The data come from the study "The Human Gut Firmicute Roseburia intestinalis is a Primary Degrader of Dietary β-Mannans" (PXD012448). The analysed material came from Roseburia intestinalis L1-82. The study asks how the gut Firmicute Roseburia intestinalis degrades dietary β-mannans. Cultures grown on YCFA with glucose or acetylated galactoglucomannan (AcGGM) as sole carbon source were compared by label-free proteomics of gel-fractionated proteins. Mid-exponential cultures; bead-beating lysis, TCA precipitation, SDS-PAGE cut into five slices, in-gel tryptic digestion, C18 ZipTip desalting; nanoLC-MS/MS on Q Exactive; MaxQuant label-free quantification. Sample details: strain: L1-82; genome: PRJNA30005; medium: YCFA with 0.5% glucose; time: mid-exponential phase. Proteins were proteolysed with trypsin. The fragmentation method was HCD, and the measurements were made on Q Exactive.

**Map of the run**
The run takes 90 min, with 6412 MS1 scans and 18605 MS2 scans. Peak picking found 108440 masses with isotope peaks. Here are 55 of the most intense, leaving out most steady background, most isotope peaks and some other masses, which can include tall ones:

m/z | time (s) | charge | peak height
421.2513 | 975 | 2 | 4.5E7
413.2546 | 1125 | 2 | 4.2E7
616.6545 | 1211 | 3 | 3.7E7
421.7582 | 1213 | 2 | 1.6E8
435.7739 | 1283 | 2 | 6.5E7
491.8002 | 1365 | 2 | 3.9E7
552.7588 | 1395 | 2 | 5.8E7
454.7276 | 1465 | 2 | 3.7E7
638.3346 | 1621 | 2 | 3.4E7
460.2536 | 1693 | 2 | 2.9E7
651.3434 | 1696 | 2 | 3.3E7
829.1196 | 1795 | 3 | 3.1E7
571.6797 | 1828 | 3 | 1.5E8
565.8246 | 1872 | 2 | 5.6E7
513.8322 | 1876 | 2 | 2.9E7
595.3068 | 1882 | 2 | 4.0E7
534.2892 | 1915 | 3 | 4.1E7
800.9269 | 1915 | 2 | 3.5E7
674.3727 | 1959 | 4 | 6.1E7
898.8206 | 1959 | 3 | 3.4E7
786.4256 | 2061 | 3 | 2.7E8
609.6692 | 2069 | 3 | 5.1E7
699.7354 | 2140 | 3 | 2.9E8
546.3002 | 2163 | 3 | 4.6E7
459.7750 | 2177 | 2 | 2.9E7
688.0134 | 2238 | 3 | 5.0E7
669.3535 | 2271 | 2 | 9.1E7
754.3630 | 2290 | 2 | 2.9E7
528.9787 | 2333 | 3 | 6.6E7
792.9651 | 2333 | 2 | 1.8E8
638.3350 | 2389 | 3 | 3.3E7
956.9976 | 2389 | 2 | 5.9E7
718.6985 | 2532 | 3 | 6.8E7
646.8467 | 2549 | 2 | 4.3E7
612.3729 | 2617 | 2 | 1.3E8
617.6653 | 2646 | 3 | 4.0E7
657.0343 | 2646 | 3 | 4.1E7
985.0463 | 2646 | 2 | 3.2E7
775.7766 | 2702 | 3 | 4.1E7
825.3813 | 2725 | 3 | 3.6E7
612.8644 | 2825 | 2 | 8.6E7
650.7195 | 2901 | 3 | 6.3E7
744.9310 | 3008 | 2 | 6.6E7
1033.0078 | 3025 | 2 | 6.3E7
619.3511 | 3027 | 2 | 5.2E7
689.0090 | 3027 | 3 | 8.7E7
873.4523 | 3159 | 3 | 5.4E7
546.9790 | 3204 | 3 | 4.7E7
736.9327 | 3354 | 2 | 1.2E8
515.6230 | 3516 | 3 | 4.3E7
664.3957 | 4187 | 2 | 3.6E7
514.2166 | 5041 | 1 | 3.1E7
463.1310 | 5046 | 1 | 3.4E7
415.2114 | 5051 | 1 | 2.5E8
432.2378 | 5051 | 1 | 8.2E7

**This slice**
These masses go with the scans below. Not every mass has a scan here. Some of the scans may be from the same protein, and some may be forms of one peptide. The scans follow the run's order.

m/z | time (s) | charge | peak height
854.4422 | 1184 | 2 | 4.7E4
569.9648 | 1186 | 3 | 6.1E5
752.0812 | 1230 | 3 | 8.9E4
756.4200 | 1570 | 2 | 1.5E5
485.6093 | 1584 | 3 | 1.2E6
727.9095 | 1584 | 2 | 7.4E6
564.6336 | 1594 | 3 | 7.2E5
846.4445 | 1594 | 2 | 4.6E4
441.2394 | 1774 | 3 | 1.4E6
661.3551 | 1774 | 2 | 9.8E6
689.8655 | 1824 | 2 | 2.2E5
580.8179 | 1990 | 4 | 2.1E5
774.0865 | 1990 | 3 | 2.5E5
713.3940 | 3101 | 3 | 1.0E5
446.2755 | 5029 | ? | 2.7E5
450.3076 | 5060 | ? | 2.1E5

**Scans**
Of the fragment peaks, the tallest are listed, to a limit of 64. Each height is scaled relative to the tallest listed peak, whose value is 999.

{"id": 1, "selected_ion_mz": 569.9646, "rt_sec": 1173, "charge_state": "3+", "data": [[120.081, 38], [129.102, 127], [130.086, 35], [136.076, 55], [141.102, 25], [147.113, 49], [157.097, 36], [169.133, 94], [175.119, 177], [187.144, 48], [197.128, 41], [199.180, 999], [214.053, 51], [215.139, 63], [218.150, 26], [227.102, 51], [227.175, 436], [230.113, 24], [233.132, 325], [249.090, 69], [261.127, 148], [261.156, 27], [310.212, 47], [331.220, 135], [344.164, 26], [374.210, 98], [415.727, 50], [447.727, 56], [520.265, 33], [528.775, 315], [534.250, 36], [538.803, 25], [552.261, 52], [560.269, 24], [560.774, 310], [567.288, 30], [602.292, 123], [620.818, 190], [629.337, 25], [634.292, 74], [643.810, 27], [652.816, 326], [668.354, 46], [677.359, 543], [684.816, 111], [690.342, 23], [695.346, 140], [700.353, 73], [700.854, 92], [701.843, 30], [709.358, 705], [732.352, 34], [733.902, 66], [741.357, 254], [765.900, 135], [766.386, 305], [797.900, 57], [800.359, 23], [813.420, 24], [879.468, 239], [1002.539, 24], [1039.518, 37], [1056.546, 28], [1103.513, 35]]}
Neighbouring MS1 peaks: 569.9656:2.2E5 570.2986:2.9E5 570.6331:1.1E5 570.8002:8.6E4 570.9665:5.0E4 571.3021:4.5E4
Likeliest peptide: IILTM(+15.99)PETM(+15.99)SVERR
Certainty: 0.99
From: cysteine synthase (cysK, C7GAZ8)
Assigned peaks: {"175.119": "y1", "199.180": "a2", "227.175": "b2", "331.220": "y2", "415.727": "y7-CH4SO++", "447.727": "y7++", "528.775": "y9-CH4SO++", "552.261": "y9-NH3++", "560.774": "y9++", "602.292": "y10-CH4SO++", "629.337": "y5-NH3", "634.292": "y10++", "652.816": "y11-CH4SO++", "684.816": "y11++", "709.358": "y12-CH4SO++", "732.352": "y12-H2O++", "741.357": "y12++", "765.900": "y13-CH4SO++", "797.900": "y13++", "1056.546": "y9-CH4SO", "1103.513": "y9-NH3"}

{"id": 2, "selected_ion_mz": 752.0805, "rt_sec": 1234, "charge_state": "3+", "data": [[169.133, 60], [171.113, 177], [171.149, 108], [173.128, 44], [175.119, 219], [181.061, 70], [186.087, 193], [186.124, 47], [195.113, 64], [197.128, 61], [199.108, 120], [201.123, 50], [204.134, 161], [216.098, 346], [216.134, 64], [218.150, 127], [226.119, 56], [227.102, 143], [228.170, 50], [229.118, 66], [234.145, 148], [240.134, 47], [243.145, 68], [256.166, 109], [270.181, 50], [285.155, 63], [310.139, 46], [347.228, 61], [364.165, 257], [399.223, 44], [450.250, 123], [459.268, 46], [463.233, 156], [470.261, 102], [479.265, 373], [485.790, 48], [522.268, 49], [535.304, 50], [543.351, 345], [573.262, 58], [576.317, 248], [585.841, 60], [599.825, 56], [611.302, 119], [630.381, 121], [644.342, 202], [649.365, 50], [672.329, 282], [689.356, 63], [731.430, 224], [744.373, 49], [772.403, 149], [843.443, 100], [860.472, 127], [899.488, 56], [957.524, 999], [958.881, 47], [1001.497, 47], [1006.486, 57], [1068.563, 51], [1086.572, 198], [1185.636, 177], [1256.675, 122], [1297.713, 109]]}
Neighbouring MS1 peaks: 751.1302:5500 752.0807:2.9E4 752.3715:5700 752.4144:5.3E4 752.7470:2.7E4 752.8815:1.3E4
Likeliest peptide: SQNKDVKVVAVEPETSPVLSK
Certainty: 0.99
From: cysteine synthase (cysK, C7GAZ8)
Assigned peaks: {"169.133": "PV-CO internal", "171.113": "VA internal", "173.128": "LS-CO internal", "197.128": "PV internal", "199.108": "EP-CO internal", "201.123": "LS internal", "216.098": "b2", "216.134": "y2-H2O", "227.102": "EP internal", "228.170": "VK internal", "229.118": "VE internal", "234.145": "y2", "243.145": "NK internal", "270.181": "VVA internal", "347.228": "y3", "399.223": "VAVE internal", "450.250": "b8++", "470.261": "y9-H2O++", "479.265": "y9++", "535.304": "b10++", "543.351": "y5", "573.262": "b5", "576.317": "b11-NH3++", "611.302": "PETSPV internal", "630.381": "y6", "649.365": "b12++", "672.329": "b6", "731.430": "y7", "843.443": "y8-NH3", "860.472": "y8", "899.488": "b8", "957.524": "y9", "1068.563": "y10-H2O", "1086.572": "y10", "1185.636": "y11", "1256.675": "y12", "1297.713": "b12"}

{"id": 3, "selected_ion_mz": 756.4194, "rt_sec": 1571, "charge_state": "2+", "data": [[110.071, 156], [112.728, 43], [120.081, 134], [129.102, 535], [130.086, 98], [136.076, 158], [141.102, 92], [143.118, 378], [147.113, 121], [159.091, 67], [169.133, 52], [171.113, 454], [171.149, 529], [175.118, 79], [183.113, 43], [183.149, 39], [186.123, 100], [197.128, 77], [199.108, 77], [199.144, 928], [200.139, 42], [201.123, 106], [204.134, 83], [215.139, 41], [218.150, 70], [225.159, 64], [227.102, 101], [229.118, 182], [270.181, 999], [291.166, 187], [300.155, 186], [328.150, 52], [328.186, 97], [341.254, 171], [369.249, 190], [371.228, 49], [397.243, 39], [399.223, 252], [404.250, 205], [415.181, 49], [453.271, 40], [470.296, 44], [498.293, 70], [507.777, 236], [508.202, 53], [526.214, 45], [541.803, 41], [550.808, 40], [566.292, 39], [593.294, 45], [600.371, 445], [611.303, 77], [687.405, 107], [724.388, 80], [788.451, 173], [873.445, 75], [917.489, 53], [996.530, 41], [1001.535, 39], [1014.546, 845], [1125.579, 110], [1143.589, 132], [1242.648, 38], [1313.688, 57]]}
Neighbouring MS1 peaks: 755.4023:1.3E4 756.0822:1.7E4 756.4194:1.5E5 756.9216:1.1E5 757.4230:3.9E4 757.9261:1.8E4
Likeliest peptide: not identified

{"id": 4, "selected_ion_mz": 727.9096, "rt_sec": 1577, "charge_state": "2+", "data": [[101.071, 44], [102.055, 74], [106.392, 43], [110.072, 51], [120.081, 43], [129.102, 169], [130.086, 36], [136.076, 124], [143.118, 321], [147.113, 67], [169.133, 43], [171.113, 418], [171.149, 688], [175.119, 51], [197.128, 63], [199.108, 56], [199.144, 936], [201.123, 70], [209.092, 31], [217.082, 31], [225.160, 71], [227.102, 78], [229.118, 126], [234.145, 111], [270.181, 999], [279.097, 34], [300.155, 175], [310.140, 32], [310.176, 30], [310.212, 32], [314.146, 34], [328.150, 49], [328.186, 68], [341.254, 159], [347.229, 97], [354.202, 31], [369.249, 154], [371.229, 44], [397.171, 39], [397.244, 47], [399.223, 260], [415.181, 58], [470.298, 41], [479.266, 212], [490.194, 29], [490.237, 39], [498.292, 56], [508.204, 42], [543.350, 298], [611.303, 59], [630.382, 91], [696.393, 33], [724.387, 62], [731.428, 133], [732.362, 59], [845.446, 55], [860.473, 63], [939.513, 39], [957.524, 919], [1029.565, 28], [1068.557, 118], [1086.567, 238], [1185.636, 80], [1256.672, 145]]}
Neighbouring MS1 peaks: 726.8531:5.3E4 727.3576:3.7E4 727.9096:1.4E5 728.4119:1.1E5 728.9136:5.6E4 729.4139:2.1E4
Compared with scan 2, the neutral mass is about 799.42 Da lighter. Recurring here: scan 2's y6, y7, y8, y9, y9++, y10, y11 and y12. Moved by the same mass: scan 2's b12 to 498.292 (b5 here).
Likeliest peptide: VVAVEPETSPVLSK
Certainty: 0.99
From: cysteine synthase (cysK, C7GAZ8)
Assigned peaks: {"102.055": "E immonium", "129.102": "y1-H2O", "130.086": "y1-NH3", "143.118": "VA-CO internal", "147.113": "y1", "169.133": "PV-CO internal", "171.113": "VA internal", "171.149": "a2", "197.128": "PV internal", "199.108": "EP-CO internal", "199.144": "b2", "201.123": "LS internal", "209.092": "EP-H2O internal", "227.102": "EP internal", "229.118": "VE internal", "234.145": "y2", "270.181": "b3", "300.155": "AVE internal", "310.140": "PET-H2O internal", "310.212": "PVL internal", "328.150": "PET internal", "341.254": "a4", "347.229": "y3", "369.249": "b4", "397.244": "SPVL internal", "399.223": "VAVE internal", "415.181": "PETS internal", "470.298": "a5", "479.266": "y9++", "498.292": "b5", "543.350": "y5", "611.303": "PETSPV internal", "630.382": "y6", "696.393": "a7", "724.387": "b7", "731.428": "y7", "860.473": "y8", "939.513": "y9-H2O", "957.524": "y9", "1068.557": "y10-H2O", "1086.567": "y10", "1185.636": "y11", "1256.672": "y12"}

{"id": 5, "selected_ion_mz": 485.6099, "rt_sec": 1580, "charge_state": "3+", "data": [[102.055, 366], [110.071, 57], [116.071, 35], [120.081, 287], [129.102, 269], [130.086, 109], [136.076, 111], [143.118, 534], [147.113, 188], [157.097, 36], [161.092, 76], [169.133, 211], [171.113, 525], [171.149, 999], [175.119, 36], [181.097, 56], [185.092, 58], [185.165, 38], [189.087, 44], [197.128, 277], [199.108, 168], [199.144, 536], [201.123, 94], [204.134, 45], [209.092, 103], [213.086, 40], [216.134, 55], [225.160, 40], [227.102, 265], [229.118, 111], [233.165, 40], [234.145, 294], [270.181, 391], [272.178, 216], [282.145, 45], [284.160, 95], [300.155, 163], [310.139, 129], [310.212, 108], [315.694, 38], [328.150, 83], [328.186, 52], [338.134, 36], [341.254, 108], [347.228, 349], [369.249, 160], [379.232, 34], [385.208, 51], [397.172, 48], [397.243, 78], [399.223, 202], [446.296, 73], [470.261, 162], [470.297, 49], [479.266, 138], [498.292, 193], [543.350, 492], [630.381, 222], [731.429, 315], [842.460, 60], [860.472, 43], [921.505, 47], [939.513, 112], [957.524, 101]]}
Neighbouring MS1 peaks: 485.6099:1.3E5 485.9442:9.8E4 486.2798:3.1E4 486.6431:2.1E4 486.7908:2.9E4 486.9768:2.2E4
The same neutral mass as scan 4, in a different charge state and at about the same time. The peaks in common include scan 4's y2, y3, y5, y6, y7, y8, y9 and y9++.
Likeliest peptide: VVAVEPETSPVLSK
Certainty: 0.99
From: cysteine synthase (cysK, C7GAZ8)
Assigned peaks: {"102.055": "E immonium", "129.102": "y1-H2O", "130.086": "y1-NH3", "143.118": "VA-CO internal", "147.113": "y1", "157.097": "SP-CO internal", "161.092": "TS-CO internal", "169.133": "PV-CO internal", "171.113": "VA internal", "171.149": "a2", "185.092": "SP internal", "189.087": "TS internal", "197.128": "PV internal", "199.108": "EP-CO internal", "199.144": "b2", "201.123": "LS internal", "209.092": "EP-H2O internal", "216.134": "y2-H2O", "227.102": "EP internal", "229.118": "VE internal", "234.145": "y2", "270.181": "b3", "272.178": "y5++", "282.145": "AVE-H2O internal", "284.160": "SPV internal", "300.155": "AVE internal", "310.139": "PET-H2O internal", "310.212": "PVL internal", "315.694": "y6++", "328.150": "PET internal", "341.254": "a4", "347.228": "y3", "369.249": "b4", "385.208": "TSPV internal", "397.243": "SPVL internal", "399.223": "VAVE internal", "446.296": "y4", "470.261": "y9-H2O++", "470.297": "a5", "479.266": "y9++", "498.292": "b5", "543.350": "y5", "630.381": "y6", "731.429": "y7", "842.460": "y8-H2O", "860.472": "y8", "939.513": "y9-H2O", "957.524": "y9"}

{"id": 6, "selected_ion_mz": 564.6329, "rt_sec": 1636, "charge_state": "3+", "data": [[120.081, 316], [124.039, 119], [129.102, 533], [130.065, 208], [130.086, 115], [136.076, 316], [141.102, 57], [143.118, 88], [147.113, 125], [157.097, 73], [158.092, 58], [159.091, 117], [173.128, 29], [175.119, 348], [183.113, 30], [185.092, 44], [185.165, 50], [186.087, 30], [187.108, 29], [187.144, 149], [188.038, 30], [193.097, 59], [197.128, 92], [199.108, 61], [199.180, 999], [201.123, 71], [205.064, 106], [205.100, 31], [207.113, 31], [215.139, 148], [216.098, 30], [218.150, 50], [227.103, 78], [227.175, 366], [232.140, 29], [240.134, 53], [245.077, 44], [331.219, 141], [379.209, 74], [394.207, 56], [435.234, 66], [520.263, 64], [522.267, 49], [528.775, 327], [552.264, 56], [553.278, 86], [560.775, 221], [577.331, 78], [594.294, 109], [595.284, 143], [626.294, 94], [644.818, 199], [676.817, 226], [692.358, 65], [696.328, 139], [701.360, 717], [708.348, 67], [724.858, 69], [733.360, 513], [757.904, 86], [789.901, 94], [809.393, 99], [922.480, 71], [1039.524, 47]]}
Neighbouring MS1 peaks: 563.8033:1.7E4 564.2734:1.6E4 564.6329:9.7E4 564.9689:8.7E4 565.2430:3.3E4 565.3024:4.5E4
Against scan 1, the neutral mass is about 16.00 Da lighter. The peaks in common include scan 1's b2, y1, y2 and y9++. Moved by the same mass, divided by the ion's charge: that scan's y10++ to 626.294, y11++ to 676.817, y12++ to 733.360, y13++ to 789.901.
Likeliest peptide: IILTMPETM(+15.99)SVERR
Certainty: 0.98
From: cysteine synthase (cysK, C7GAZ8)
Assigned peaks: {"158.092": "y1-NH3", "175.119": "y1", "199.180": "a2", "227.175": "b2", "331.219": "y2", "528.775": "y9-CH4SO++", "552.264": "y9-NH3++", "560.775": "y9++", "594.294": "y10-CH4SO++", "626.294": "y10++", "644.818": "y11-CH4SO++", "676.817": "y11++", "701.360": "y12-CH4SO++", "733.360": "y12++", "757.904": "y13-CH4SO++", "789.901": "y13++"}

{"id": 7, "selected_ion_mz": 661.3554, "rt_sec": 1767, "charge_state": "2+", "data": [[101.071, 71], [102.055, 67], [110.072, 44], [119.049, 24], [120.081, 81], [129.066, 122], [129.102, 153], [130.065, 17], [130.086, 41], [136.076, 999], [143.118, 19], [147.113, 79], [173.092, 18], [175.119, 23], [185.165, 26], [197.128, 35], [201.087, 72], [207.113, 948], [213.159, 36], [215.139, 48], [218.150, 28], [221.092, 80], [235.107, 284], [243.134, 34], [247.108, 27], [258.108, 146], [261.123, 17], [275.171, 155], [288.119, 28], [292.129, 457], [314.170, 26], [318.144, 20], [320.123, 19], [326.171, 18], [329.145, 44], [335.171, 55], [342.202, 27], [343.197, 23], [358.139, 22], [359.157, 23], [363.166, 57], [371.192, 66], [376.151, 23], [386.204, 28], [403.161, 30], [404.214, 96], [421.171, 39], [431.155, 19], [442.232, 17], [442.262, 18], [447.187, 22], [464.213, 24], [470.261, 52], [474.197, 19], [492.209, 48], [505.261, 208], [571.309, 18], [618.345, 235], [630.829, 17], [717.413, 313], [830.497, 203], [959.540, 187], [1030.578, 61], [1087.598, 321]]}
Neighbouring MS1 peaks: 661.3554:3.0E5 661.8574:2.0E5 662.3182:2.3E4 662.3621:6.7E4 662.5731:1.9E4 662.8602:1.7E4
Likeliest peptide: AYGAEIVLTEGAK
Certainty: 0.99
From: cysteine synthase (cysK, C7GAZ8)
Assigned peaks: {"101.071": "GA-CO internal", "102.055": "E immonium", "129.066": "GA internal", "129.102": "y1-H2O", "130.086": "y1-NH3", "136.076": "Y immonium", "147.113": "y1", "173.092": "AE-CO internal", "185.165": "IV-CO internal", "197.128": "LT-H2O internal", "201.087": "AE internal", "207.113": "a2", "213.159": "IV internal", "215.139": "LT internal", "218.150": "y2", "221.092": "YG internal", "235.107": "b2", "243.134": "EI internal", "258.108": "GAE internal", "275.171": "y3", "288.119": "TEG internal", "292.129": "b3", "314.170": "AEI internal", "335.171": "a4", "342.202": "EIV internal", "359.157": "TEGA internal", "363.166": "b4", "371.192": "GAEI internal", "386.204": "y4-H2O", "404.214": "y4", "421.171": "YGAE internal", "464.213": "a5", "474.197": "b5-H2O", "492.209": "b5", "505.261": "y5", "618.345": "y6", "717.413": "y7", "830.497": "y8", "959.540": "y9", "1030.578": "y10", "1087.598": "y11"}

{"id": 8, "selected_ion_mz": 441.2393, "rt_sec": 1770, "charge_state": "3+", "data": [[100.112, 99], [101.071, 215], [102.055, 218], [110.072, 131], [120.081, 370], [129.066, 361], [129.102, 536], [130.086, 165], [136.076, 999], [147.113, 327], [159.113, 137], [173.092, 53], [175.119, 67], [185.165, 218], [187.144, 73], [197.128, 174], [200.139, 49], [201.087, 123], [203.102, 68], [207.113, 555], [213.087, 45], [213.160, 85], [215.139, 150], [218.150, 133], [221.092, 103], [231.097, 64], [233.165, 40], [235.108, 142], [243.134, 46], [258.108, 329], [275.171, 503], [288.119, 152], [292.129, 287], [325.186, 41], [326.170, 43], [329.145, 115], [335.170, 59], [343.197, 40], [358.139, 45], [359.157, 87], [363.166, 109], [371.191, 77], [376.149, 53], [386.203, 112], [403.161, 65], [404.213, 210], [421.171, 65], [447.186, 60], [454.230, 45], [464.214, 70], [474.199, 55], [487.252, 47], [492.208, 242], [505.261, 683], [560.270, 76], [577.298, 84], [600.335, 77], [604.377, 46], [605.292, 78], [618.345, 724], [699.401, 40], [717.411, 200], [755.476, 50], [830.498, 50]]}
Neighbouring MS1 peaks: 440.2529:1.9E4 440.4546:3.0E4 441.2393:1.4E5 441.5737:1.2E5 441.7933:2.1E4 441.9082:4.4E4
The same neutral mass as scan 7, at another charge and at about the same time. The peaks in common include that scan's y1, y2, y3, y4, y5, y6, y7 and y8.
Likeliest peptide: AYGAEIVLTEGAK
Certainty: 0.99
From: cysteine synthase (cysK, C7GAZ8)
Assigned peaks: {"101.071": "GA-CO internal", "102.055": "E immonium", "129.066": "GA internal", "129.102": "y1-H2O", "130.086": "y1-NH3", "136.076": "Y immonium", "147.113": "y1", "173.092": "AE-CO internal", "185.165": "IV-CO internal", "187.144": "LT-CO internal", "197.128": "LT-H2O internal", "200.139": "y2-H2O", "201.087": "AE internal", "203.102": "TE-CO internal", "207.113": "a2", "213.087": "TE-H2O internal", "213.160": "IV internal", "215.139": "LT internal", "218.150": "y2", "221.092": "YG internal", "231.097": "TE internal", "235.108": "b2", "243.134": "EI internal", "258.108": "GAE internal", "275.171": "y3", "288.119": "TEG internal", "292.129": "b3", "335.170": "a4", "359.157": "TEGA internal", "363.166": "b4", "371.191": "GAEI internal", "386.203": "y4-H2O", "404.213": "y4", "421.171": "YGAE internal", "464.214": "a5", "474.199": "b5-H2O", "487.252": "y5-H2O", "492.208": "b5", "505.261": "y5", "577.298": "a6", "600.335": "y6-H2O", "605.292": "b6", "618.345": "y6", "699.401": "y7-H2O", "717.411": "y7", "830.498": "y8"}

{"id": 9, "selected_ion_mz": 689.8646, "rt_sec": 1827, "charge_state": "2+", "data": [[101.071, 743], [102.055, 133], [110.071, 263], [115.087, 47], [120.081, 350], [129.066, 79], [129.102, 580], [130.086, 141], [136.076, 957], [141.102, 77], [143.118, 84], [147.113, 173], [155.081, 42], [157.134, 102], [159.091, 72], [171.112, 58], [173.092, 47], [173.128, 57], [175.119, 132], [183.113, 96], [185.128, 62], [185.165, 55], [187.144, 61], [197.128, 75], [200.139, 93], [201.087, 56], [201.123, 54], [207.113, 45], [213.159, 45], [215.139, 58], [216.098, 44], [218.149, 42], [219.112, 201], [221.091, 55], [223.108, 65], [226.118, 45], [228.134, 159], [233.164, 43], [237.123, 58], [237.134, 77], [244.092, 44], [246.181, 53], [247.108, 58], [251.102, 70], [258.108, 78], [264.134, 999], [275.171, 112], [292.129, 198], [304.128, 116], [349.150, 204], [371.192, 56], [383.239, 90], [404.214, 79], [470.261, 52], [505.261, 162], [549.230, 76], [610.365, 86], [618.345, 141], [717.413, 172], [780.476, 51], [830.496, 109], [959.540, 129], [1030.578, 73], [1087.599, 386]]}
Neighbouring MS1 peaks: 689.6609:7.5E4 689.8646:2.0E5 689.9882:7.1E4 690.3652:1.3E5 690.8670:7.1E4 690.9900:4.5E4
Relative to scan 7, the neutral mass is about 57.02 Da heavier. The peaks in common include scan 7's y4, y5, y6, y7, y8, y9, y10 and y11. Moved by the same mass: scan 7's b2 to 292.129, b3 to 349.150, b5 to 549.230.
Likeliest peptide: (+57.02)-AYGAEIVLTEGAK
Certainty: 0.80
From: cysteine synthase (cysK, C7GAZ8), if the peptide is right
Assigned peaks: {"101.071": "a1", "102.055": "E immonium", "129.066": "b1", "129.102": "y1-H2O", "130.086": "y1-NH3", "136.076": "Y immonium", "147.113": "y1", "173.092": "AE-CO internal", "185.165": "IV-CO internal", "187.144": "LT-CO internal", "197.128": "LT-H2O internal", "200.139": "y2-H2O", "201.087": "AE internal", "201.123": "y2-NH3", "213.159": "IV internal", "215.139": "LT internal", "218.149": "y2", "221.091": "YG internal", "258.108": "GAE internal", "264.134": "a2", "275.171": "y3", "292.129": "b2", "349.150": "b3", "371.192": "GAEI internal", "404.214": "y4", "505.261": "y5", "549.230": "b5", "618.345": "y6", "717.413": "y7", "830.496": "y8", "959.540": "y9", "1030.578": "y10", "1087.599": "y11"}

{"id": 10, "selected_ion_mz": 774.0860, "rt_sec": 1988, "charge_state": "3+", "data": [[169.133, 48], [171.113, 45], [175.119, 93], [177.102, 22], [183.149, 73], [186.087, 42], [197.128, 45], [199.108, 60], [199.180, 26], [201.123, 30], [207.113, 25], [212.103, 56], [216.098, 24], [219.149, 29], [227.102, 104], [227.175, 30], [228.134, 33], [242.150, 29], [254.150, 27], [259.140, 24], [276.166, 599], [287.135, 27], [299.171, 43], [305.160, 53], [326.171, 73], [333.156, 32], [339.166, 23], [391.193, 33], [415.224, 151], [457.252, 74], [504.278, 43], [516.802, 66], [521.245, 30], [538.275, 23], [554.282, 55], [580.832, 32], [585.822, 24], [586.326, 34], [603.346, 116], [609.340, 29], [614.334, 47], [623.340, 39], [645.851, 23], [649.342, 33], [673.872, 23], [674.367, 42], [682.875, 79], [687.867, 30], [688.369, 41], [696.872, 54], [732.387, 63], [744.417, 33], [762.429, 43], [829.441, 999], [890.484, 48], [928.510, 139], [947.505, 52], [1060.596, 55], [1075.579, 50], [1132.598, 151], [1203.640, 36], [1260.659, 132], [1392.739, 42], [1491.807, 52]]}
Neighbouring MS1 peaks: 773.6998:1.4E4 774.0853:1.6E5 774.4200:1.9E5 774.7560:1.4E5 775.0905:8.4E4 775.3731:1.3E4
Likeliest peptide: GTAGPHKIQGIGAGFVPEVLDTR
Certainty: 0.99
From: cysteine synthase (cysK, C7GAZ8)
Assigned peaks: {"169.133": "VP-CO internal", "171.113": "GI internal", "175.119": "y1", "186.087": "QG internal", "197.128": "VP internal", "199.108": "PE-CO internal", "212.103": "b3-H2O", "227.102": "PE internal", "228.134": "GIG internal", "242.150": "IQ internal", "259.140": "y2-NH3", "276.166": "y2", "287.135": "b4", "299.171": "IQG internal", "326.171": "VPE internal", "333.156": "GAGF internal", "391.193": "y3", "415.224": "y7++", "504.278": "y4", "521.245": "b6", "554.282": "PEVLD internal", "585.822": "b13-H2O++", "586.326": "b13-H2O++ 13C", "603.346": "y5", "614.334": "b14-H2O++", "623.340": "b14++", "649.342": "b7", "687.867": "b15-H2O++", "688.369": "b15-H2O++ 13C", "696.872": "b15++", "732.387": "y6", "744.417": "b8-H2O", "762.429": "b8", "829.441": "y7", "890.484": "b9", "928.510": "y8", "947.505": "b10", "1060.596": "b11", "1075.579": "y9", "1132.598": "y10", "1203.640": "y11", "1260.659": "y12", "1392.739": "b15", "1491.807": "b16"}

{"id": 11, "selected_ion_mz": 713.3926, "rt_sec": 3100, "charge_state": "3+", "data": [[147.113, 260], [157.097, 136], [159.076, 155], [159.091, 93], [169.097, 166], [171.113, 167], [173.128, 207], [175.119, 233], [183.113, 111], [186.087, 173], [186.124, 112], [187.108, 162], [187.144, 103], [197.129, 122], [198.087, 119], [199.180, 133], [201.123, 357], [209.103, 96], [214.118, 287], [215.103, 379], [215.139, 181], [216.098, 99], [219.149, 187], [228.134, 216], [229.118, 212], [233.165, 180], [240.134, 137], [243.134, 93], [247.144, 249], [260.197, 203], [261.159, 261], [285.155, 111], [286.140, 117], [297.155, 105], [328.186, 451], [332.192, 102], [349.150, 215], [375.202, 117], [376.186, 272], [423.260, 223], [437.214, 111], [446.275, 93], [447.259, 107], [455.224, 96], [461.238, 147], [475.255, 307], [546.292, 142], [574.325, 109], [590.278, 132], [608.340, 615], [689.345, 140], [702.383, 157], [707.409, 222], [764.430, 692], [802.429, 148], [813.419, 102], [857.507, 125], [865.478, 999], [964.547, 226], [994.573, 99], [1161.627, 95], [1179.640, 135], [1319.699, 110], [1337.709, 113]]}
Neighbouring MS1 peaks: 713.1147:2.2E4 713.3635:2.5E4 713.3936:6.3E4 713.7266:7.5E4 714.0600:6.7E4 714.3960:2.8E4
Likeliest peptide: VDIFVAGVGTGGTVTGVGQYLK
Certainty: 0.99
From: cysteine synthase (cysK, C7GAZ8)
Assigned peaks: {"147.113": "y1", "157.097": "GV internal", "159.076": "GT internal", "171.113": "VA internal", "186.087": "GQ internal", "187.108": "a2", "198.087": "GTG-H2O internal", "214.118": "GVG internal", "215.103": "b2", "216.098": "GTG internal", "219.149": "FV-CO internal", "228.134": "VAG internal", "229.118": "DI internal", "233.165": "IF-CO internal", "247.144": "FV internal", "260.197": "y2", "261.159": "IF internal", "285.155": "VGQ internal", "328.186": "b3", "349.150": "GQY internal", "375.202": "FVAG internal", "376.186": "DIF internal", "423.260": "y3", "447.259": "a4", "475.255": "b4", "574.325": "b5", "608.340": "y5", "702.383": "b7", "707.409": "y6", "764.430": "y7", "865.478": "y8", "964.547": "y9", "1161.627": "y12-H2O", "1179.640": "y12", "1319.699": "y14-H2O", "1337.709": "y14"}
Likely co-fragmented peptide: SLKPWDYAAGMLLVEEAGGK (3+), giving b2 201.123, y4 332.192, y5 461.238, y6 590.278, y7 689.345, y8 802.429

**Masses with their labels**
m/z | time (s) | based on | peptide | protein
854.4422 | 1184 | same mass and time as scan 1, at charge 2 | IILTM(+15.99)PETM(+15.99)SVERR | cysK
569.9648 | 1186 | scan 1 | IILTM(+15.99)PETM(+15.99)SVERR | cysK
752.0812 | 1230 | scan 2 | SQNKDVKVVAVEPETSPVLSK | cysK
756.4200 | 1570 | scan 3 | not assigned | -
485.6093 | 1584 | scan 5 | VVAVEPETSPVLSK | cysK
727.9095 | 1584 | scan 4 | VVAVEPETSPVLSK | cysK
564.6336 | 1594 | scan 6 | IILTMPETM(+15.99)SVERR | cysK
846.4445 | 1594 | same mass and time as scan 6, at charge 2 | IILTMPETM(+15.99)SVERR | cysK
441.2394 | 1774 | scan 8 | AYGAEIVLTEGAK | cysK
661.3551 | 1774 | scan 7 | AYGAEIVLTEGAK | cysK
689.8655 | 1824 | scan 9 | (+57.02)-AYGAEIVLTEGAK (uncertain) | cysK, if the peptide is right
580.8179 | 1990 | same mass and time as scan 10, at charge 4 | GTAGPHKIQGIGAGFVPEVLDTR | cysK
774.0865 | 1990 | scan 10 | GTAGPHKIQGIGAGFVPEVLDTR | cysK
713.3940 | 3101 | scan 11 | VDIFVAGVGTGGTVTGVGQYLK | cysK
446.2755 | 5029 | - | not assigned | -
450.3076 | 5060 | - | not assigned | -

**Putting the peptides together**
- Scans 1, 2, 4, 5, 6, 7, 8, 10 and 11: 6 peptides of cysteine synthase (cysK, C7GAZ8). These scans cover residues 93-106, 111-123 and 173-238 of its 310 residues. Scan 9 may belong here too.